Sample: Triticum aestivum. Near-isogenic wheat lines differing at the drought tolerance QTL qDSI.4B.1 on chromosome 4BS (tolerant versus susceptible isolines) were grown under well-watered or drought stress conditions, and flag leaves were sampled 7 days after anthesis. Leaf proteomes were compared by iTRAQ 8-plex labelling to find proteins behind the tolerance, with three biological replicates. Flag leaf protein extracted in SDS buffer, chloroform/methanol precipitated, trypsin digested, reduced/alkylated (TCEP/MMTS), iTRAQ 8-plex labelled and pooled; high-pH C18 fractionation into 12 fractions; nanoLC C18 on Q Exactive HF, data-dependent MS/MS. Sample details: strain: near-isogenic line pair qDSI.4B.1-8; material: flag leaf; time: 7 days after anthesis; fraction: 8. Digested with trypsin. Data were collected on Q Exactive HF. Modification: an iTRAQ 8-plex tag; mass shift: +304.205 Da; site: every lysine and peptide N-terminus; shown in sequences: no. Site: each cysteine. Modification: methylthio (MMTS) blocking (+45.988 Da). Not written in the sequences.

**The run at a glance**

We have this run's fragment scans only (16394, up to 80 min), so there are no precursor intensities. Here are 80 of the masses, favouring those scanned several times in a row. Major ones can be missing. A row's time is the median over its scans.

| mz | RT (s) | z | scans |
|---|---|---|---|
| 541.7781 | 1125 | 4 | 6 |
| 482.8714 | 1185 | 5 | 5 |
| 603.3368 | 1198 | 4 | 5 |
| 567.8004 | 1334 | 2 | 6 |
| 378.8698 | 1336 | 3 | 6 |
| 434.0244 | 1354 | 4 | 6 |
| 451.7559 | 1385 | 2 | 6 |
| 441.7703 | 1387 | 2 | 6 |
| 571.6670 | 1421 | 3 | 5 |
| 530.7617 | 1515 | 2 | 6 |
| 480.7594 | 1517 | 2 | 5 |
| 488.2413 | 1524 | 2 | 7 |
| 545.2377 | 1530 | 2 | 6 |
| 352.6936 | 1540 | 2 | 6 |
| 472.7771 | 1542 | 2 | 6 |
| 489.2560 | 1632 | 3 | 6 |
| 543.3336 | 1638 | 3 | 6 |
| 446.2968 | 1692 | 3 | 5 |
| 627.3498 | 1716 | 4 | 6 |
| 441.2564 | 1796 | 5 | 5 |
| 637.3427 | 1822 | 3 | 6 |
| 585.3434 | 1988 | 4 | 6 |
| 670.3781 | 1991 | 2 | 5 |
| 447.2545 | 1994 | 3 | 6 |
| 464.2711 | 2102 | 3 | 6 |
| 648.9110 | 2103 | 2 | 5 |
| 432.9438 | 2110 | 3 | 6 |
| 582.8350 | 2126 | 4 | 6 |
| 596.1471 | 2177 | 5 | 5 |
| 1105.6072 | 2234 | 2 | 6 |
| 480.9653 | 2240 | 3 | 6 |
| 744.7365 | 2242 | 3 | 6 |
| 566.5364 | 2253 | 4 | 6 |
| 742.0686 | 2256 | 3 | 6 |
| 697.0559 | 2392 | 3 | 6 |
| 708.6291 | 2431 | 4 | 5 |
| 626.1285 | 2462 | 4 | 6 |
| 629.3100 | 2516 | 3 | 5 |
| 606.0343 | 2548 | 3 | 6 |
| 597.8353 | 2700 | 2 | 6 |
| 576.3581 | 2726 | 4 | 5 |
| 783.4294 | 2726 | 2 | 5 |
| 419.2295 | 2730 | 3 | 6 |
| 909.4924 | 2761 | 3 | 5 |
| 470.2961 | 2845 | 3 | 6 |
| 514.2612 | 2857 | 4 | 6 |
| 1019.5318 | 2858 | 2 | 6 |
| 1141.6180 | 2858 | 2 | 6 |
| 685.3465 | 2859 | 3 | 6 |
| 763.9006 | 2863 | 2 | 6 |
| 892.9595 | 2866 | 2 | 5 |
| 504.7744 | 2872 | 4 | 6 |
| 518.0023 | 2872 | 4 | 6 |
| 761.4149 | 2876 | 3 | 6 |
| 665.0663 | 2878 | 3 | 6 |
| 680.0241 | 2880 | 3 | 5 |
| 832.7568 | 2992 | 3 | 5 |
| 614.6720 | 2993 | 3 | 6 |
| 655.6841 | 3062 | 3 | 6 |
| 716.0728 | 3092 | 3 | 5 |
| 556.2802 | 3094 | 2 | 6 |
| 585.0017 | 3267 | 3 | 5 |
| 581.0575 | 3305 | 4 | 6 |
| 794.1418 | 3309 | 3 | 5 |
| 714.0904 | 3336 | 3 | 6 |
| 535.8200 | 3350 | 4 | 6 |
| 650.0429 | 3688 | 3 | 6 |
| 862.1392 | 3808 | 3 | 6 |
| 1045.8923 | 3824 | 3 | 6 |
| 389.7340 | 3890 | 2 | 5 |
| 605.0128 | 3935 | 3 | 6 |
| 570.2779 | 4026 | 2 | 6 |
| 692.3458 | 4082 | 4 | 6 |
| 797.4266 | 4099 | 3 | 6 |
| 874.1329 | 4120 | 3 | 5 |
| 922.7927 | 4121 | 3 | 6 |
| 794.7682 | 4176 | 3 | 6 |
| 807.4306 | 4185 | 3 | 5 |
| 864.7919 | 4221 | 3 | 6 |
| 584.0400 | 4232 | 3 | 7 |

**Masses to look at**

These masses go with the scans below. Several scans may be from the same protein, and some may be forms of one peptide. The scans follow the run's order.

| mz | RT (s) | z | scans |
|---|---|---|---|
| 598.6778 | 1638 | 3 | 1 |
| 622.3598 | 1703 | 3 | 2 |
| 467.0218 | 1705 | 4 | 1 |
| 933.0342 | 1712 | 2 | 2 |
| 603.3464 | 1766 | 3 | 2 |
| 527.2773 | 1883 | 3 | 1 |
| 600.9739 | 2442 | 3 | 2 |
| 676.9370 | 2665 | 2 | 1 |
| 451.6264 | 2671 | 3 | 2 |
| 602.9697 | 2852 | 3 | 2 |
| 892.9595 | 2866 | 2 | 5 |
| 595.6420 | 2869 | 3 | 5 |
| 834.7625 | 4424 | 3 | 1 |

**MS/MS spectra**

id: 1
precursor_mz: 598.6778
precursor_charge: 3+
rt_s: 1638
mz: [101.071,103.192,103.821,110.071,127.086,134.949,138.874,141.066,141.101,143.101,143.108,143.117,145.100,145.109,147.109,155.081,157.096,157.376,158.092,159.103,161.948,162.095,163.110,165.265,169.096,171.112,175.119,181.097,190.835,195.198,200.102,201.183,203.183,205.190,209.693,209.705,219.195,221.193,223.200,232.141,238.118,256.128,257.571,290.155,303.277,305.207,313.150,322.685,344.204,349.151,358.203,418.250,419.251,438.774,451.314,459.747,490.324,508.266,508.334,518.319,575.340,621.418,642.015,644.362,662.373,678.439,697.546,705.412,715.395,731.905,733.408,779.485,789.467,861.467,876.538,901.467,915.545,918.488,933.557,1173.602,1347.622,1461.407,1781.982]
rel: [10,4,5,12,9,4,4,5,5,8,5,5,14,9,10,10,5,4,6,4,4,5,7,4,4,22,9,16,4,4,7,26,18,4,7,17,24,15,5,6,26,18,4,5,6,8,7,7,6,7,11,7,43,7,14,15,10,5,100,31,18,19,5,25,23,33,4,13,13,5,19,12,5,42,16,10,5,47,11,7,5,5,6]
Candidate peptides:
1. NVGSAQGPTGLGK [90%]
Ions assigned: 101.07: imm. Q, 127.09: internal-GP-CO, 143.12: internal-GL-CO, 155.08: internal-GP, 157.10: internal-VG, 171.11: internal-GL, 200.10: internal-AQ, 238.12: internal-GPT-H2O, 256.13: internal-GPT, 313.15: internal-GPTG, 419.25: b1, 438.77: y6++, 451.31: y1, 490.32: a2, 508.33: y2, 518.32: b2, 575.34: b3, 621.42: y3, 644.36: b4-H2O, 662.37: b4, 678.44: y4, 705.41: a5, 715.40: b5-H2O, 733.41: b5, 779.49: y5, 861.47: b6, 876.54: y6, 901.47: b7-NH3, 915.55: y7-H2O, 918.49: b7, 933.56: y7, 1173.60: b10

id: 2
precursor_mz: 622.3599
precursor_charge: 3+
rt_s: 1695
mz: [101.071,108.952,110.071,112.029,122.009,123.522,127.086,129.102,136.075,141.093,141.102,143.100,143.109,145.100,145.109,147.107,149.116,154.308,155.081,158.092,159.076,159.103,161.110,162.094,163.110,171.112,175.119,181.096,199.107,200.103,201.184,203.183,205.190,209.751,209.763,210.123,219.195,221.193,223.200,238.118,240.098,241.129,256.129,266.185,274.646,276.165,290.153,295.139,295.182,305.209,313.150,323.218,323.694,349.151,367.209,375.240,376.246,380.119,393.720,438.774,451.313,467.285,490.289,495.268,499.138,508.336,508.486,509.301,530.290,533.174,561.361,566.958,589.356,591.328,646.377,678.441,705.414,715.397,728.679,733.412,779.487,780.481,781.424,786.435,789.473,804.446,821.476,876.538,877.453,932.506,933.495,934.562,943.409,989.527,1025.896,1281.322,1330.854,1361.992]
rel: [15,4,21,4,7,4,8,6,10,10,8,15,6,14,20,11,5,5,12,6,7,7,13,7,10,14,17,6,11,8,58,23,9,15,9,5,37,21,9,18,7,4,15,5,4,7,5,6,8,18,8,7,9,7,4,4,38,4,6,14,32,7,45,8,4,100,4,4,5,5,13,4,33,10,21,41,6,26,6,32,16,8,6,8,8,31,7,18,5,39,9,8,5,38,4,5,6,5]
Against scan 1, the neutral mass is about 71.05 Da heavier. Recurring here: scan 1's y1, y2, y4, y5, y6 and y6++. Moved by the same mass: scan 1's b1 to 490.29 (b2 here), b2 to 589.36 (b3 here), b3 to 646.38 (b4 here), b4 to 733.41 (b5 here), b5 to 804.45 (b6 here).
Candidate peptides:
1. ANVGSAQGPTGLGK [99%]
Ions assigned: 101.07: imm. Q, 127.09: internal-GP-CO, 155.08: internal-GP, 159.08: internal-SA, 171.11: internal-GL, 181.10: internal-PT-H2O, 199.11: internal-PT, 200.10: internal-AQ, 238.12: internal-GPT-H2O, 256.13: internal-GPT, 305.21: whole tag, 313.15: internal-GPTG, 376.25: b1, 438.77: y6++, 451.31: y1, 467.29: y7++, 490.29: b2, 508.34: y2, 561.36: a3, 589.36: b3, 646.38: b4, 678.44: y4, 705.41: a5, 715.40: b5-H2O, 733.41: b5, 779.49: y5, 786.44: b6-H2O, 804.45: b6, 876.54: y6, 932.51: b7, 989.53: b8

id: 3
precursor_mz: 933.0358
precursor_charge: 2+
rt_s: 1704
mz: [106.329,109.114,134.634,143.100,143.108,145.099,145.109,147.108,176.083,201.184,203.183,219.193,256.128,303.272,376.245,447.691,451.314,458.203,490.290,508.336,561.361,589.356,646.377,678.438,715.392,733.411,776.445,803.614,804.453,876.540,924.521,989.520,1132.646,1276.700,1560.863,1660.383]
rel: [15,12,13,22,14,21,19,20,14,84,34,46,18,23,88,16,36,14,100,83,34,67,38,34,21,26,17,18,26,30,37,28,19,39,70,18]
Same neutral mass as scan 2, at another charge and at about the same time. Recurring here: that scan's b4, b5, b6, b8, y1, y2, y4 and y6.
Candidate peptides:
1. ANVGSAQGPTGLGK [99%]
Ions assigned: 256.13: internal-GPT, 376.25: b1, 451.31: y1, 490.29: b2, 508.34: y2, 561.36: a3, 589.36: b3, 646.38: b4, 678.44: y4, 715.39: b5-H2O, 733.41: b5, 776.45: a6, 804.45: b6, 876.54: y6, 924.52: parent-NH3++, 989.52: b8, 1132.65: y9, 1276.70: y11

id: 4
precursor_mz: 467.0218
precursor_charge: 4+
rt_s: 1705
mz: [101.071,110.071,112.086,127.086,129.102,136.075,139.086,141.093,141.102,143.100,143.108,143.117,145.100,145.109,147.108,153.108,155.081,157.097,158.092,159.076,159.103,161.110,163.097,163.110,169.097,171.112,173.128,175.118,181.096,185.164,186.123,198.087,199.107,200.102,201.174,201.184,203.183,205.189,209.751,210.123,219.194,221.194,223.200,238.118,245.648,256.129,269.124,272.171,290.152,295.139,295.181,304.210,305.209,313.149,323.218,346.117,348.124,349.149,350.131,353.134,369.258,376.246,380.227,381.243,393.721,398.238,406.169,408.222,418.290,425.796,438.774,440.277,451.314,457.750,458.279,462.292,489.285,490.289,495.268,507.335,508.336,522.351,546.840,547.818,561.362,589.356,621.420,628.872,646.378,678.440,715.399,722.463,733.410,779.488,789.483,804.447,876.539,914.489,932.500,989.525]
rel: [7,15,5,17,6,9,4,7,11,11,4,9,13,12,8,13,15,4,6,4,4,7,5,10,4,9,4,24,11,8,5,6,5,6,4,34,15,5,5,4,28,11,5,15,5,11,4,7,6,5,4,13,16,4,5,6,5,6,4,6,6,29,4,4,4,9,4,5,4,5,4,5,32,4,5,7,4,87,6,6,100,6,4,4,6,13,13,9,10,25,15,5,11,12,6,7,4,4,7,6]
Same neutral mass as scan 2, in a different charge state and at about the same time. Recurring here: that scan's b7, b8, y1, y2, y4, y5, y6 and y6++.
Candidate peptides:
1. ANVGSAQGPTGLGK [99%]
Ions assigned: 101.07: imm. Q, 238.12: internal-GPT-H2O, 256.13: internal-GPT, 305.21: whole tag, 313.15: internal-GPTG, 376.25: b1, 381.24: y5-H2O++, 438.77: y6++, 451.31: y1, 458.28: y7-H2O++, 462.29: a2, 490.29: b2, 508.34: y2, 561.36: a3, 589.36: b3, 621.42: y3, 646.38: b4, 678.44: y4, 715.40: b5-H2O, 733.41: b5, 779.49: y5, 804.45: b6, 876.54: y6, 914.49: b7-H2O, 932.50: b7, 989.53: b8

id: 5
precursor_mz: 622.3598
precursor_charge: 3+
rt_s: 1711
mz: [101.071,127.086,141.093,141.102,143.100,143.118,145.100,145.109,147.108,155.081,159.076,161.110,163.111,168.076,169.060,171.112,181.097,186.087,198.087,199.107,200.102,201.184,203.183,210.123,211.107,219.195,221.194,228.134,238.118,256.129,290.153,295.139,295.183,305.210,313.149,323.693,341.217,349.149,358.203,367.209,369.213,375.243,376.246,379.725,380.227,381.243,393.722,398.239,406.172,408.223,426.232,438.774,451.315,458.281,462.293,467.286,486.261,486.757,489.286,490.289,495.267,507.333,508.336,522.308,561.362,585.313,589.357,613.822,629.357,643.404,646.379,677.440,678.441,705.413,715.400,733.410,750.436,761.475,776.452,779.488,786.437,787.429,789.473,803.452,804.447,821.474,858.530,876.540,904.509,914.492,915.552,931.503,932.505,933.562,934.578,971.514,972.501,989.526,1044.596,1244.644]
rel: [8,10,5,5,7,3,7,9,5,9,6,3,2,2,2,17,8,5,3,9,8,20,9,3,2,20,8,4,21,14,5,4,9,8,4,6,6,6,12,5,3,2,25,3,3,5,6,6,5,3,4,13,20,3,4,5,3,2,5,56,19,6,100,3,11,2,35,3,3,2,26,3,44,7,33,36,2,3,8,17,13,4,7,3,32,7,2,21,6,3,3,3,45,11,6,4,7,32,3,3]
Same precursor as scan 2 and at about the same time. The peaks in common include that scan's b8, y1, y2, y4, y5, y6, y6++ and y7++.
Candidate peptides:
1. ANVGSAQGPTGLGK [99%]
Ions assigned: 101.07: imm. Q, 127.09: internal-GP-CO, 143.12: internal-GL-CO, 155.08: internal-GP, 159.08: internal-SA, 171.11: internal-GL, 181.10: internal-PT-H2O, 186.09: internal-QG, 199.11: internal-PT, 200.10: internal-AQ, 228.13: internal-GLG, 238.12: internal-GPT-H2O, 256.13: internal-GPT, 305.21: whole tag, 313.15: internal-GPTG, 369.21: internal-PTGL, 376.25: b1, 381.24: y5-H2O++, 426.23: internal-PTGLG, 438.77: y6++, 451.32: y1, 458.28: y7-H2O++, 462.29: a2, 467.29: y7++, 490.29: b2, 508.34: y2, 522.31: y8-H2O++, 561.36: a3, 589.36: b3, 629.36: b4-NH3, 646.38: b4, 678.44: y4, 705.41: a5, 715.40: b5-H2O, 733.41: b5, 761.48: y5-H2O, 776.45: a6, 779.49: y5, 786.44: b6-H2O, 804.45: b6, 858.53: y6-H2O, 876.54: y6, 904.51: a7, 914.49: b7-H2O, 915.55: y7-H2O, 932.51: b7, 933.56: y7, 971.51: b8-H2O, 972.50: b8-NH3, 989.53: b8, 1044.60: y8-NH3, 1244.64: b11

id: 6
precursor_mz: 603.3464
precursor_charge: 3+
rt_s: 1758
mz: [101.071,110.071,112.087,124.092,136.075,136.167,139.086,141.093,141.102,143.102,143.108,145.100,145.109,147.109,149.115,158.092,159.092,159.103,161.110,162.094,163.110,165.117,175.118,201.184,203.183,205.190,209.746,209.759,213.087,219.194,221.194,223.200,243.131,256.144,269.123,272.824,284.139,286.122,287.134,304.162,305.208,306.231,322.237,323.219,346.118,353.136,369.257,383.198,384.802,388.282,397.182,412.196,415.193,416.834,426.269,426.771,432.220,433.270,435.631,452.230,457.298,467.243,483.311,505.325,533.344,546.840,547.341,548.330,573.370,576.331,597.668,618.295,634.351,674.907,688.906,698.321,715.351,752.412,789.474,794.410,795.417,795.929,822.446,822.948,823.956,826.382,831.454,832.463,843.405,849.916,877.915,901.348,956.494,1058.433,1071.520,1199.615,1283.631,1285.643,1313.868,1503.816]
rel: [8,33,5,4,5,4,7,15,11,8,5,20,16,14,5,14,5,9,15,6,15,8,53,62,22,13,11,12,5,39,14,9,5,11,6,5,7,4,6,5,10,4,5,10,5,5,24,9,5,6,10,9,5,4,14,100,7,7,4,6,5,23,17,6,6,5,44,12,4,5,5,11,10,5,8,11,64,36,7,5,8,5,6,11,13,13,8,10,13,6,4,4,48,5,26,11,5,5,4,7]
Candidate peptides:
1. KDIQPWQER [99%]
Ions assigned: 101.07: imm. Q, 112.09: imm. R-NH3, 158.09: y1-NH3, 159.09: imm. W, 175.12: y1, 287.13: y2-NH3, 304.16: y2, 369.26: b1++, 412.20: internal-QPW, 415.19: y3-NH3, 426.77: b2++, 432.22: y3, 483.31: b3++, 547.34: b4++, 597.67: parent-NH3+++, 618.30: y4, 688.91: b6++, 698.32: y5-NH3, 715.35: y5, 826.38: y6-NH3, 843.41: y6, 956.49: y7, 1071.52: y8

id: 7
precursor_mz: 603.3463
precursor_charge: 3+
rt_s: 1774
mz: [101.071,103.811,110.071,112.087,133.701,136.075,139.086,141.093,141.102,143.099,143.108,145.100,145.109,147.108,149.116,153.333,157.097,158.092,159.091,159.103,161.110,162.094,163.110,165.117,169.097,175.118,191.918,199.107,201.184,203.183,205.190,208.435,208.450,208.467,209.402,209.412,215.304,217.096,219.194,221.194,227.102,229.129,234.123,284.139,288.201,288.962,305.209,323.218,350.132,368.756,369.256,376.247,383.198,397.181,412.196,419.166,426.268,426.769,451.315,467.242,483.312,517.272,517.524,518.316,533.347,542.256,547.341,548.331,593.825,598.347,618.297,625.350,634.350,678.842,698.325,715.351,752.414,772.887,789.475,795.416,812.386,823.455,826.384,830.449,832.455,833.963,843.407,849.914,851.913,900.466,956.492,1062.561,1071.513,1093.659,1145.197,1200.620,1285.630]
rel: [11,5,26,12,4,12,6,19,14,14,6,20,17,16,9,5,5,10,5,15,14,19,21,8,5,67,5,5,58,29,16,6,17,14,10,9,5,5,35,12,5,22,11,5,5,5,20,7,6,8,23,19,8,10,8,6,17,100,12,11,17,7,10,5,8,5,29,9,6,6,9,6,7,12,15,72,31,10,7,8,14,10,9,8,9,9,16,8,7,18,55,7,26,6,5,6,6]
Same precursor as scan 6 and at about the same time. Recurring here: scan 6's b3++, b4++, y1, y4, y5, y6, y7 and y8.
Candidate peptides:
1. KDIQPWQER [99%]
Ions assigned: 101.07: imm. Q, 112.09: imm. R-NH3, 158.09: y1-NH3, 159.09: imm. W, 175.12: y1, 305.21: whole tag, 369.26: b1++, 412.20: internal-QPW, 426.77: b2++, 483.31: b3++, 547.34: b4++, 618.30: y4, 698.33: y5-NH3, 715.35: y5, 826.38: y6-NH3, 843.41: y6, 956.49: y7, 1071.51: y8

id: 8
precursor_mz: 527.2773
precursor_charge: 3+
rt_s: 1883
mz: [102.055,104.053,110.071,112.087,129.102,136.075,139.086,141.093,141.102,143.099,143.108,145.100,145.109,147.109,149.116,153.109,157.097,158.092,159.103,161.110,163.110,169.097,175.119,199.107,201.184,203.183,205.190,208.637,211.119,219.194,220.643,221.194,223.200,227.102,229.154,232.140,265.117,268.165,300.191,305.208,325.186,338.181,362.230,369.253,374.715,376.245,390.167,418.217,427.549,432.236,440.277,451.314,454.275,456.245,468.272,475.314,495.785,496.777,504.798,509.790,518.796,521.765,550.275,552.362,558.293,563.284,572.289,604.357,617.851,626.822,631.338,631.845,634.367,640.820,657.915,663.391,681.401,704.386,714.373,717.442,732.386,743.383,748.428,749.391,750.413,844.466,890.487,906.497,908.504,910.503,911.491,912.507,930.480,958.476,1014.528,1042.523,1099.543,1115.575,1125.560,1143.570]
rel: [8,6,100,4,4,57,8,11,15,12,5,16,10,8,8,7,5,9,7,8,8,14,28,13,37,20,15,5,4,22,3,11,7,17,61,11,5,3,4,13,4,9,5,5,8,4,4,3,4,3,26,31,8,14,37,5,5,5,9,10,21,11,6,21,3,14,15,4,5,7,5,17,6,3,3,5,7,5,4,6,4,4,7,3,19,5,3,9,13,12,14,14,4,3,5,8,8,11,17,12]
Candidate peptides:
1. RSAEYMTHAPL [95%]
Ions assigned: 102.06: imm. E, 104.05: imm. M, 110.07: imm. H, 112.09: imm. R-NH3, 136.08: imm. Y, 229.15: y2, 300.19: y3, 305.21: whole tag, 374.72: b4++, 456.25: b5++, 521.77: b6++, 563.28: b7-H2O++, 572.29: b7++, 640.82: b8++, 748.43: b4, 911.49: b5, 1014.53: a6, 1042.52: b6, 1115.58: a7, 1125.56: b7-H2O, 1143.57: b7

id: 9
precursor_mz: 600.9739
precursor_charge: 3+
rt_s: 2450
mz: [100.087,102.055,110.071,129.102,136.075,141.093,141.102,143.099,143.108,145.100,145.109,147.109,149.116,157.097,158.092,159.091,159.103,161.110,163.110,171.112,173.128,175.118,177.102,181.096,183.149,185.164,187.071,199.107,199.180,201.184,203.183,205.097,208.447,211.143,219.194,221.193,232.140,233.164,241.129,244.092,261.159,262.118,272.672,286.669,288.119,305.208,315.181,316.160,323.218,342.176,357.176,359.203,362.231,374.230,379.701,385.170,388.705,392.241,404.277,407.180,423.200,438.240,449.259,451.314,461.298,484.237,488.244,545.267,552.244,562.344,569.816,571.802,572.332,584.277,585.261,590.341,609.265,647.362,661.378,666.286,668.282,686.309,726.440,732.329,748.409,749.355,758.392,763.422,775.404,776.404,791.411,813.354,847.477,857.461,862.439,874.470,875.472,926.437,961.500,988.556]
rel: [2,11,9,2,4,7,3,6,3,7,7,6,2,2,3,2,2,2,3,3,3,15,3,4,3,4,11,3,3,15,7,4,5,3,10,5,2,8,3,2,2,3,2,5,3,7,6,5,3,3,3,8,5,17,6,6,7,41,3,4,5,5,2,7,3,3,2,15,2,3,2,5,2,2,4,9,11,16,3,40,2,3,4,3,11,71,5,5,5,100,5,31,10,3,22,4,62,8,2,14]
Candidate peptides:
1. SPTGEVIFGGETM[Oxidation]R [99%]
Ions assigned: 102.06: imm. E, 158.09: y1-NH3, 171.11: internal-PT-CO, 175.12: y1, 177.10: internal-FG-CO, 181.10: internal-PT-H2O, 187.07: internal-GE, 199.11: internal-PT, 205.10: internal-FG, 233.16: internal-IF-CO, 244.09: internal-GGE, 261.16: internal-IF, 262.12: internal-FGG, 288.12: internal-TGE, 359.20: y3-CH4SO, 385.17: internal-PTGE, 392.24: b1, 407.18: y7++, 423.20: y3, 461.30: a2, 484.24: internal-PTGEV, 488.24: y4-CH4SO, 545.27: y5-CH4SO, 552.24: y4, 562.34: a3, 572.33: b3-H2O, 590.34: b3, 609.27: y5, 647.36: b4, 666.29: y6, 748.41: a5, 749.36: y7-CH4SO, 758.39: b5-H2O, 776.40: b5, 813.35: y7, 847.48: a6, 857.46: b6-H2O, 862.44: y8-CH4SO, 875.47: b6, 926.44: y8, 988.56: b7

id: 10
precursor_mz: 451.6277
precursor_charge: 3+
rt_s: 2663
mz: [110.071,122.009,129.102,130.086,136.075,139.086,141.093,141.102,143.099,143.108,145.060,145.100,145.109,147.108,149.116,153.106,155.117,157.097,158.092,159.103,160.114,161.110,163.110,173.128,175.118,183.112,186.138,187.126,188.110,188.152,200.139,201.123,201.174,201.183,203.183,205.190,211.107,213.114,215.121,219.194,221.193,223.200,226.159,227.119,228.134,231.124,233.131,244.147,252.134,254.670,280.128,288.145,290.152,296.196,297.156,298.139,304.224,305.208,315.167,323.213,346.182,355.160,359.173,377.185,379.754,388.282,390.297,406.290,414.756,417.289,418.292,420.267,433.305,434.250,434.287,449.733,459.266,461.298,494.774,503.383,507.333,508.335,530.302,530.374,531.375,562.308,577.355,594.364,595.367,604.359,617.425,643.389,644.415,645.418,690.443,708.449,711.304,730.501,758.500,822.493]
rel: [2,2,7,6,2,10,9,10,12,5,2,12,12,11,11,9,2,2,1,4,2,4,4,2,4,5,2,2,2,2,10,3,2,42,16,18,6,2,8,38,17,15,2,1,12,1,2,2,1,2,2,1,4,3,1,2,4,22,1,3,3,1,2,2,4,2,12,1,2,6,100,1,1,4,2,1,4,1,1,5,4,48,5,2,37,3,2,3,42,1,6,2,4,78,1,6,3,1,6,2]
Candidate peptides:
1. LINLSGK [99%]
Ions assigned: 145.06: internal-SG, 173.13: internal-LS-CO, 183.11: internal-LS-H2O, 200.14: internal-IN-CO, 201.12: internal-LS, 226.16: y1++, 228.13: internal-IN, 254.67: y2++, 305.21: whole tag, 390.30: a1, 418.29: b1, 433.31: y1-H2O, 434.29: y1-NH3, 503.38: a2, 508.34: y2, 531.38: b2, 577.36: y3-H2O, 595.37: y3, 617.43: a3, 645.42: b3, 690.44: y4-H2O, 708.45: y4, 730.50: a4, 758.50: b4, 822.49: y5

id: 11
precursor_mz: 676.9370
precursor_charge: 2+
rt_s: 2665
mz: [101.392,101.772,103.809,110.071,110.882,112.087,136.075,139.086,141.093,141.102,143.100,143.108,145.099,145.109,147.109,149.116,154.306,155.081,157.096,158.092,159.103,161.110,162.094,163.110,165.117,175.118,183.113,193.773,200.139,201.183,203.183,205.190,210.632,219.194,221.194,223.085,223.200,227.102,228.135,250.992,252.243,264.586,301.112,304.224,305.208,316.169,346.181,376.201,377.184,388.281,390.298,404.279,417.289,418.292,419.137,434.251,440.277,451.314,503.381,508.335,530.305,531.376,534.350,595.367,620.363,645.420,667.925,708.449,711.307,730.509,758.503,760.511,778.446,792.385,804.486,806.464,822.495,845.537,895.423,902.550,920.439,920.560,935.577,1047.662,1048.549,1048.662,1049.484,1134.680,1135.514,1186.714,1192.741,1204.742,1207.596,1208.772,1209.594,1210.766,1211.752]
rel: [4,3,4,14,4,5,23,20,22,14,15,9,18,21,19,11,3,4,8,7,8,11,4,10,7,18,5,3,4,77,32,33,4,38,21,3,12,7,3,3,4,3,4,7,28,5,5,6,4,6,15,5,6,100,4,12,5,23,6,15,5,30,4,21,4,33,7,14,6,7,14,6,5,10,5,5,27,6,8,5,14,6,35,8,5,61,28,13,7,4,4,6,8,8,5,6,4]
The same neutral mass as scan 10, at another charge and at about the same time. Shared peaks include that scan's b1, b2, b3, b4, y2, y3, y4 and y5.
Candidate peptides:
1. LINLSGK [99%]
Ions assigned: 305.21: whole tag, 390.30: a1, 418.29: b1, 451.31: y1, 503.38: a2, 508.34: y2, 531.38: b2, 595.37: y3, 645.42: b3, 667.93: parent-H2O++, 708.45: y4, 730.51: a4, 758.50: b4, 804.49: y5-H2O, 822.50: y5, 845.54: b5, 902.55: b6, 935.58: y6
Further peaks fit a co-eluting peptide: EQCLALGNR/2 at m/z 677.35, with 175.12: y1, 346.18: y3, 711.31: b3, 792.39: y7, 895.42: b5, 920.44: y8

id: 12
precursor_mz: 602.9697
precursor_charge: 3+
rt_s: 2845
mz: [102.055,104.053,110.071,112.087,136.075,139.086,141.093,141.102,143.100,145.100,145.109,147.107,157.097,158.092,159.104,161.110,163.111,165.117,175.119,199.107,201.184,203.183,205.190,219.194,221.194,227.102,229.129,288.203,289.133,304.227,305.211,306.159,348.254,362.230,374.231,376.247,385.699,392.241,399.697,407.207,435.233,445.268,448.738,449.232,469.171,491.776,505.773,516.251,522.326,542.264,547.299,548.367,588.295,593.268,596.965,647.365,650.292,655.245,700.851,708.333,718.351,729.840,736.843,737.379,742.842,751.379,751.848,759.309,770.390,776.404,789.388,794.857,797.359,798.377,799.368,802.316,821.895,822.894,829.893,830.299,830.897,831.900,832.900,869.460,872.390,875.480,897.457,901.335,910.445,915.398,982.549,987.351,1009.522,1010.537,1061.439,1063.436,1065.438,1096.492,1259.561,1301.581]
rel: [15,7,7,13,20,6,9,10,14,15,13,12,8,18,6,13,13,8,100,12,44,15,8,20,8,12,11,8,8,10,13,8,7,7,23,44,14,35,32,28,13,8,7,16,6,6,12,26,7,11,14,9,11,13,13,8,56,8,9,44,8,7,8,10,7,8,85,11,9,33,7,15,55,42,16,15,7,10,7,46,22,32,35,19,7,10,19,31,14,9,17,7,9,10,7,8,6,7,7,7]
Candidate peptides: no reliable match

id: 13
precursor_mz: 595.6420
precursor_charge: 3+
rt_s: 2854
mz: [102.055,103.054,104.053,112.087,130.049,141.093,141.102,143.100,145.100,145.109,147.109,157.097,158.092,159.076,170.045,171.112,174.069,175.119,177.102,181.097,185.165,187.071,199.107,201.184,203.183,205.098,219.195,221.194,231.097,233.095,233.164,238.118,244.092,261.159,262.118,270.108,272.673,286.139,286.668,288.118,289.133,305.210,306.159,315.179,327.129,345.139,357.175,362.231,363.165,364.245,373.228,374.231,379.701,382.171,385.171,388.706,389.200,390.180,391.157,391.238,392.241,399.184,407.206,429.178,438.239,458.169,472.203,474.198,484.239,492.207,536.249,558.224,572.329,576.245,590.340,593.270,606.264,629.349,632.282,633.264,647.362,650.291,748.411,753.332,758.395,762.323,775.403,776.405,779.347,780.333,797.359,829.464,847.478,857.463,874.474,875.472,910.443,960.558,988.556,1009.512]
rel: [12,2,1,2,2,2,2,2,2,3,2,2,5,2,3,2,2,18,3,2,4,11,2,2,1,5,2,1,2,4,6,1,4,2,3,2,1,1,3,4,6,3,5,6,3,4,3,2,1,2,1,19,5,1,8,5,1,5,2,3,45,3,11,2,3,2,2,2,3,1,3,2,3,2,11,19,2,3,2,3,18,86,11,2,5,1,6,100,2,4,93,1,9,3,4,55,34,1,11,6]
Relative to scan 9, the neutral mass is about 16.00 Da lighter. Recurring here: scan 9's b1, b3, b4, b5, b6, b7 and y1. Moved by the same mass: scan 9's y3 to 407.21, y4 to 536.25, y5 to 593.27, y6 to 650.29, y7 to 797.36.
Candidate peptides:
1. SPTGEVIFGGETMR [99%]
Ions assigned: 102.06: imm. E, 104.05: imm. M, 112.09: imm. R-NH3, 158.09: y1-NH3, 159.08: internal-TG, 171.11: internal-PT-CO, 175.12: y1, 177.10: internal-FG-CO, 181.10: internal-PT-H2O, 187.07: internal-GE, 199.11: internal-PT, 205.10: internal-FG, 231.10: internal-ET, 233.10: internal-TM, 233.16: internal-IF-CO, 244.09: internal-GGE, 261.16: internal-IF, 262.12: internal-FGG, 270.11: internal-TGE-H2O, 286.14: internal-GEV, 288.12: internal-TGE, 289.13: y2-NH3, 305.21: whole tag, 306.16: y2, 345.14: internal-GGET, 364.25: a1, 385.17: internal-PTGE, 389.20: y3-H2O, 390.18: y3-NH3, 391.16: internal-FGGE, 392.24: b1, 399.18: y7++, 407.21: y3, 484.24: internal-PTGEV, 536.25: y4, 572.33: b3-H2O, 576.25: y5-NH3, 590.34: b3, 593.27: y5, 629.35: b4-H2O, 632.28: y6-H2O, 633.26: y6-NH3, 647.36: b4, 650.29: y6, 748.41: a5, 758.40: b5-H2O, 776.41: b5, 779.35: y7-H2O, 780.33: y7-NH3, 797.36: y7, 847.48: a6, 857.46: b6-H2O, 875.47: b6, 910.44: y8, 960.56: a7, 988.56: b7, 1009.51: y9

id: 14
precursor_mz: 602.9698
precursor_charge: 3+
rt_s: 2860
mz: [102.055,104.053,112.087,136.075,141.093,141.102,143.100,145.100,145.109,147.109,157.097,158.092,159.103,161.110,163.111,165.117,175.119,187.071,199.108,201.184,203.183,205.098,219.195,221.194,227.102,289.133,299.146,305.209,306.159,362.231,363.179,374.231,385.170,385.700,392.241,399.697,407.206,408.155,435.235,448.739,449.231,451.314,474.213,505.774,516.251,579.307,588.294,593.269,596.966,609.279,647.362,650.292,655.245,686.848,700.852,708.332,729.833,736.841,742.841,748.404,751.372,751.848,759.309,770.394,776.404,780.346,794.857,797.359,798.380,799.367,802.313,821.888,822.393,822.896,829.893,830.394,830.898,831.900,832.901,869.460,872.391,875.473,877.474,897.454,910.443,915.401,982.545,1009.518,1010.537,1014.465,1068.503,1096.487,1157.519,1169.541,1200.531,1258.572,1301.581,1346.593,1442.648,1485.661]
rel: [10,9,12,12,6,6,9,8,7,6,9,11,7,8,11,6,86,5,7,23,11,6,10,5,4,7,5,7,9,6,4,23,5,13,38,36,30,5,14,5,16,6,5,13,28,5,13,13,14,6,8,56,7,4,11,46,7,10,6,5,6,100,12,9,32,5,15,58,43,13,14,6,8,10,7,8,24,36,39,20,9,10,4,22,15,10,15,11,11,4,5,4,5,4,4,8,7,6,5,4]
Relative to scan 13, the neutral mass is about 21.98 Da heavier. The peaks in common include that scan's y1, y2, y3, y5, y6, y7, y8 and y9. Shifted by that mass: scan 13's b6 to 897.45, b7 to 1010.54.
Candidate peptides:
1. SPTGEVIFGGETMR + a sodium ion in place of a proton (+21.982 Da) (site open) [90%]
Ions assigned: 102.06: imm. E, 104.05: imm. M, 112.09: imm. R-NH3, 158.09: y1-NH3, 175.12: y1, 289.13: y2-NH3, 305.21: whole tag, 306.16: y2, 392.24: b1, 407.21: y3, 593.27: y5, 596.97: parent-H2O+++, 609.28: y11++, 647.36: b4, 650.29: y6, 708.33: y13++, 797.36: y7, 869.46: a6, 897.45: b6, 910.44: y8, 982.55: a7, 1009.52: y9, 1010.54: b7, 1200.53: y11-NH3, 1301.58: y12-NH3

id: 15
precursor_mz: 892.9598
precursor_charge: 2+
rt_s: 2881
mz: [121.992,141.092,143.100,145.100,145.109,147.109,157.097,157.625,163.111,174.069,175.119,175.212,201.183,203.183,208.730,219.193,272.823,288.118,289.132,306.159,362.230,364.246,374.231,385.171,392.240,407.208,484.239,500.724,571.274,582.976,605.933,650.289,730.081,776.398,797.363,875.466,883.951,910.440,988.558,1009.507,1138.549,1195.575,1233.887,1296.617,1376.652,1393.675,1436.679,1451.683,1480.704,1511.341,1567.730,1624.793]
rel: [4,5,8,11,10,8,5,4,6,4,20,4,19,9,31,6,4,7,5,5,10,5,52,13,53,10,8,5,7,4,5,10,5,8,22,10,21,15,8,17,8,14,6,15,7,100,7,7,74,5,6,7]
The same neutral mass as scan 13, in a different charge state and at about the same time. Shared peaks include scan 13's b7, y1, y2, y3, y6, y7, y8 and y9.
Candidate peptides:
1. SPTGEVIFGGETMR [99%]
Ions assigned: 175.12: y1, 288.12: internal-TGE, 289.13: y2-NH3, 306.16: y2, 364.25: a1, 385.17: internal-PTGE, 392.24: b1, 407.21: y3, 484.24: internal-PTGEV, 650.29: y6, 776.40: b5, 797.36: y7, 875.47: b6, 883.95: parent-H2O++, 910.44: y8, 988.56: b7, 1009.51: y9, 1138.55: y10, 1195.58: y11, 1296.62: y12, 1376.65: y13-NH3, 1393.68: y13

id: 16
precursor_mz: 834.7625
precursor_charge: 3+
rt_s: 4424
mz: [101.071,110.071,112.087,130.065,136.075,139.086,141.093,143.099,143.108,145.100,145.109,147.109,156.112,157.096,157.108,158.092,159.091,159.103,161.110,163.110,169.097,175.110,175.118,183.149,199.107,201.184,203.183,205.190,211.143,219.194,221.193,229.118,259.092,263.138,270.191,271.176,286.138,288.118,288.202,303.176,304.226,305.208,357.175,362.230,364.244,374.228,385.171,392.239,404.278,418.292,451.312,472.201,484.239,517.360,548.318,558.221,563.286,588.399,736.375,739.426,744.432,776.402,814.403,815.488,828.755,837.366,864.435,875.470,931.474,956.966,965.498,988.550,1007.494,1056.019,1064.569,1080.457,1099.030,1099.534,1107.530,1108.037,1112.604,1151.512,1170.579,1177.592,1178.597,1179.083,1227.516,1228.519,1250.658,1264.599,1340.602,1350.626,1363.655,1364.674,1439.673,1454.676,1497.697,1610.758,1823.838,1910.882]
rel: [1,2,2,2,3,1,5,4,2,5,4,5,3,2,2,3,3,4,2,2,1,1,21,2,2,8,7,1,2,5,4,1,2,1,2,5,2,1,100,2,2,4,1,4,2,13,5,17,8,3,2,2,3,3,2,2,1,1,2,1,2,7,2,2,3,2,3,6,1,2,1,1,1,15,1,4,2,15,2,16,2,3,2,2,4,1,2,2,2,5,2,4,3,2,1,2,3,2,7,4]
Compared with scan 15, this peptide measures about 717.36 Da heavier. Recurring here: that scan's b1, b5, b6, b7 and y1.
Candidate peptides:
1. SPTGEVIFGGETMRFWDLR [99%]
Ions assigned: 112.09: imm. R-NH3, 157.11: y1-H2O, 158.09: y1-NH3, 159.09: imm. W, 175.12: y1, 199.11: internal-PT, 229.12: internal-EV, 270.19: y2-H2O, 271.18: y2-NH3, 286.14: internal-GEV, 288.12: internal-TGE, 288.20: y2, 364.24: a1, 385.17: internal-PTGE, 392.24: b1, 484.24: internal-PTGEV, 736.38: y5, 776.40: b5, 814.40: y13++, 828.76: parent-H2O+++, 875.47: b6, 956.97: y16++, 988.55: b7, 1007.49: y17++, 1056.02: y18++, 1099.03: b17-H2O++, 1099.53: b17-NH3++, 1107.53: y8-NH3, 1108.04: b17++, 1350.63: y11-NH3, 1497.70: y12-NH3, 1610.76: y13-NH3

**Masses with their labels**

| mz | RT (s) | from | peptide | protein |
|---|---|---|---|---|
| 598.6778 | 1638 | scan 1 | NVGSAQGPTGLGK | psbC |
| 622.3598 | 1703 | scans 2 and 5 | ANVGSAQGPTGLGK | psbC |
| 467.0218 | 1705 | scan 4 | ANVGSAQGPTGLGK | psbC |
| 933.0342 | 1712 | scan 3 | ANVGSAQGPTGLGK | psbC |
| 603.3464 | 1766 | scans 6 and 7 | KDIQPWQER | psbC |
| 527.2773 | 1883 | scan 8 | RSAEYMTHAPL | psbC |
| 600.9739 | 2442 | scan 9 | SPTGEVIFGGETM[Oxidation]R | psbC |
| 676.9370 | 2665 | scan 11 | LINLSGK | psbC |
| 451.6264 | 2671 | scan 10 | LINLSGK | psbC |
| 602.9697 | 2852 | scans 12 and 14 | SPTGEVIFGGETMR with a sodium ion in place of a proton (+21.982 Da) (unlocalised) | psbC |
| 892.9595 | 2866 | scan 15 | SPTGEVIFGGETMR | psbC |
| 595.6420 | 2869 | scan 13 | SPTGEVIFGGETMR | psbC |
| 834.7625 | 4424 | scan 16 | SPTGEVIFGGETMRFWDLR | psbC |

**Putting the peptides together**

- Scans 1, 2, 3, 4, 5, 6, 7, 8, 9, 10, 11, 13, 14, 15 and 16: 7 peptides of Photosystem II CP43 reaction center protein (psbC, Q9XPS4). These scans cover residues 42-48, 326-339, 344-362 and 382-401 of its 473 residues.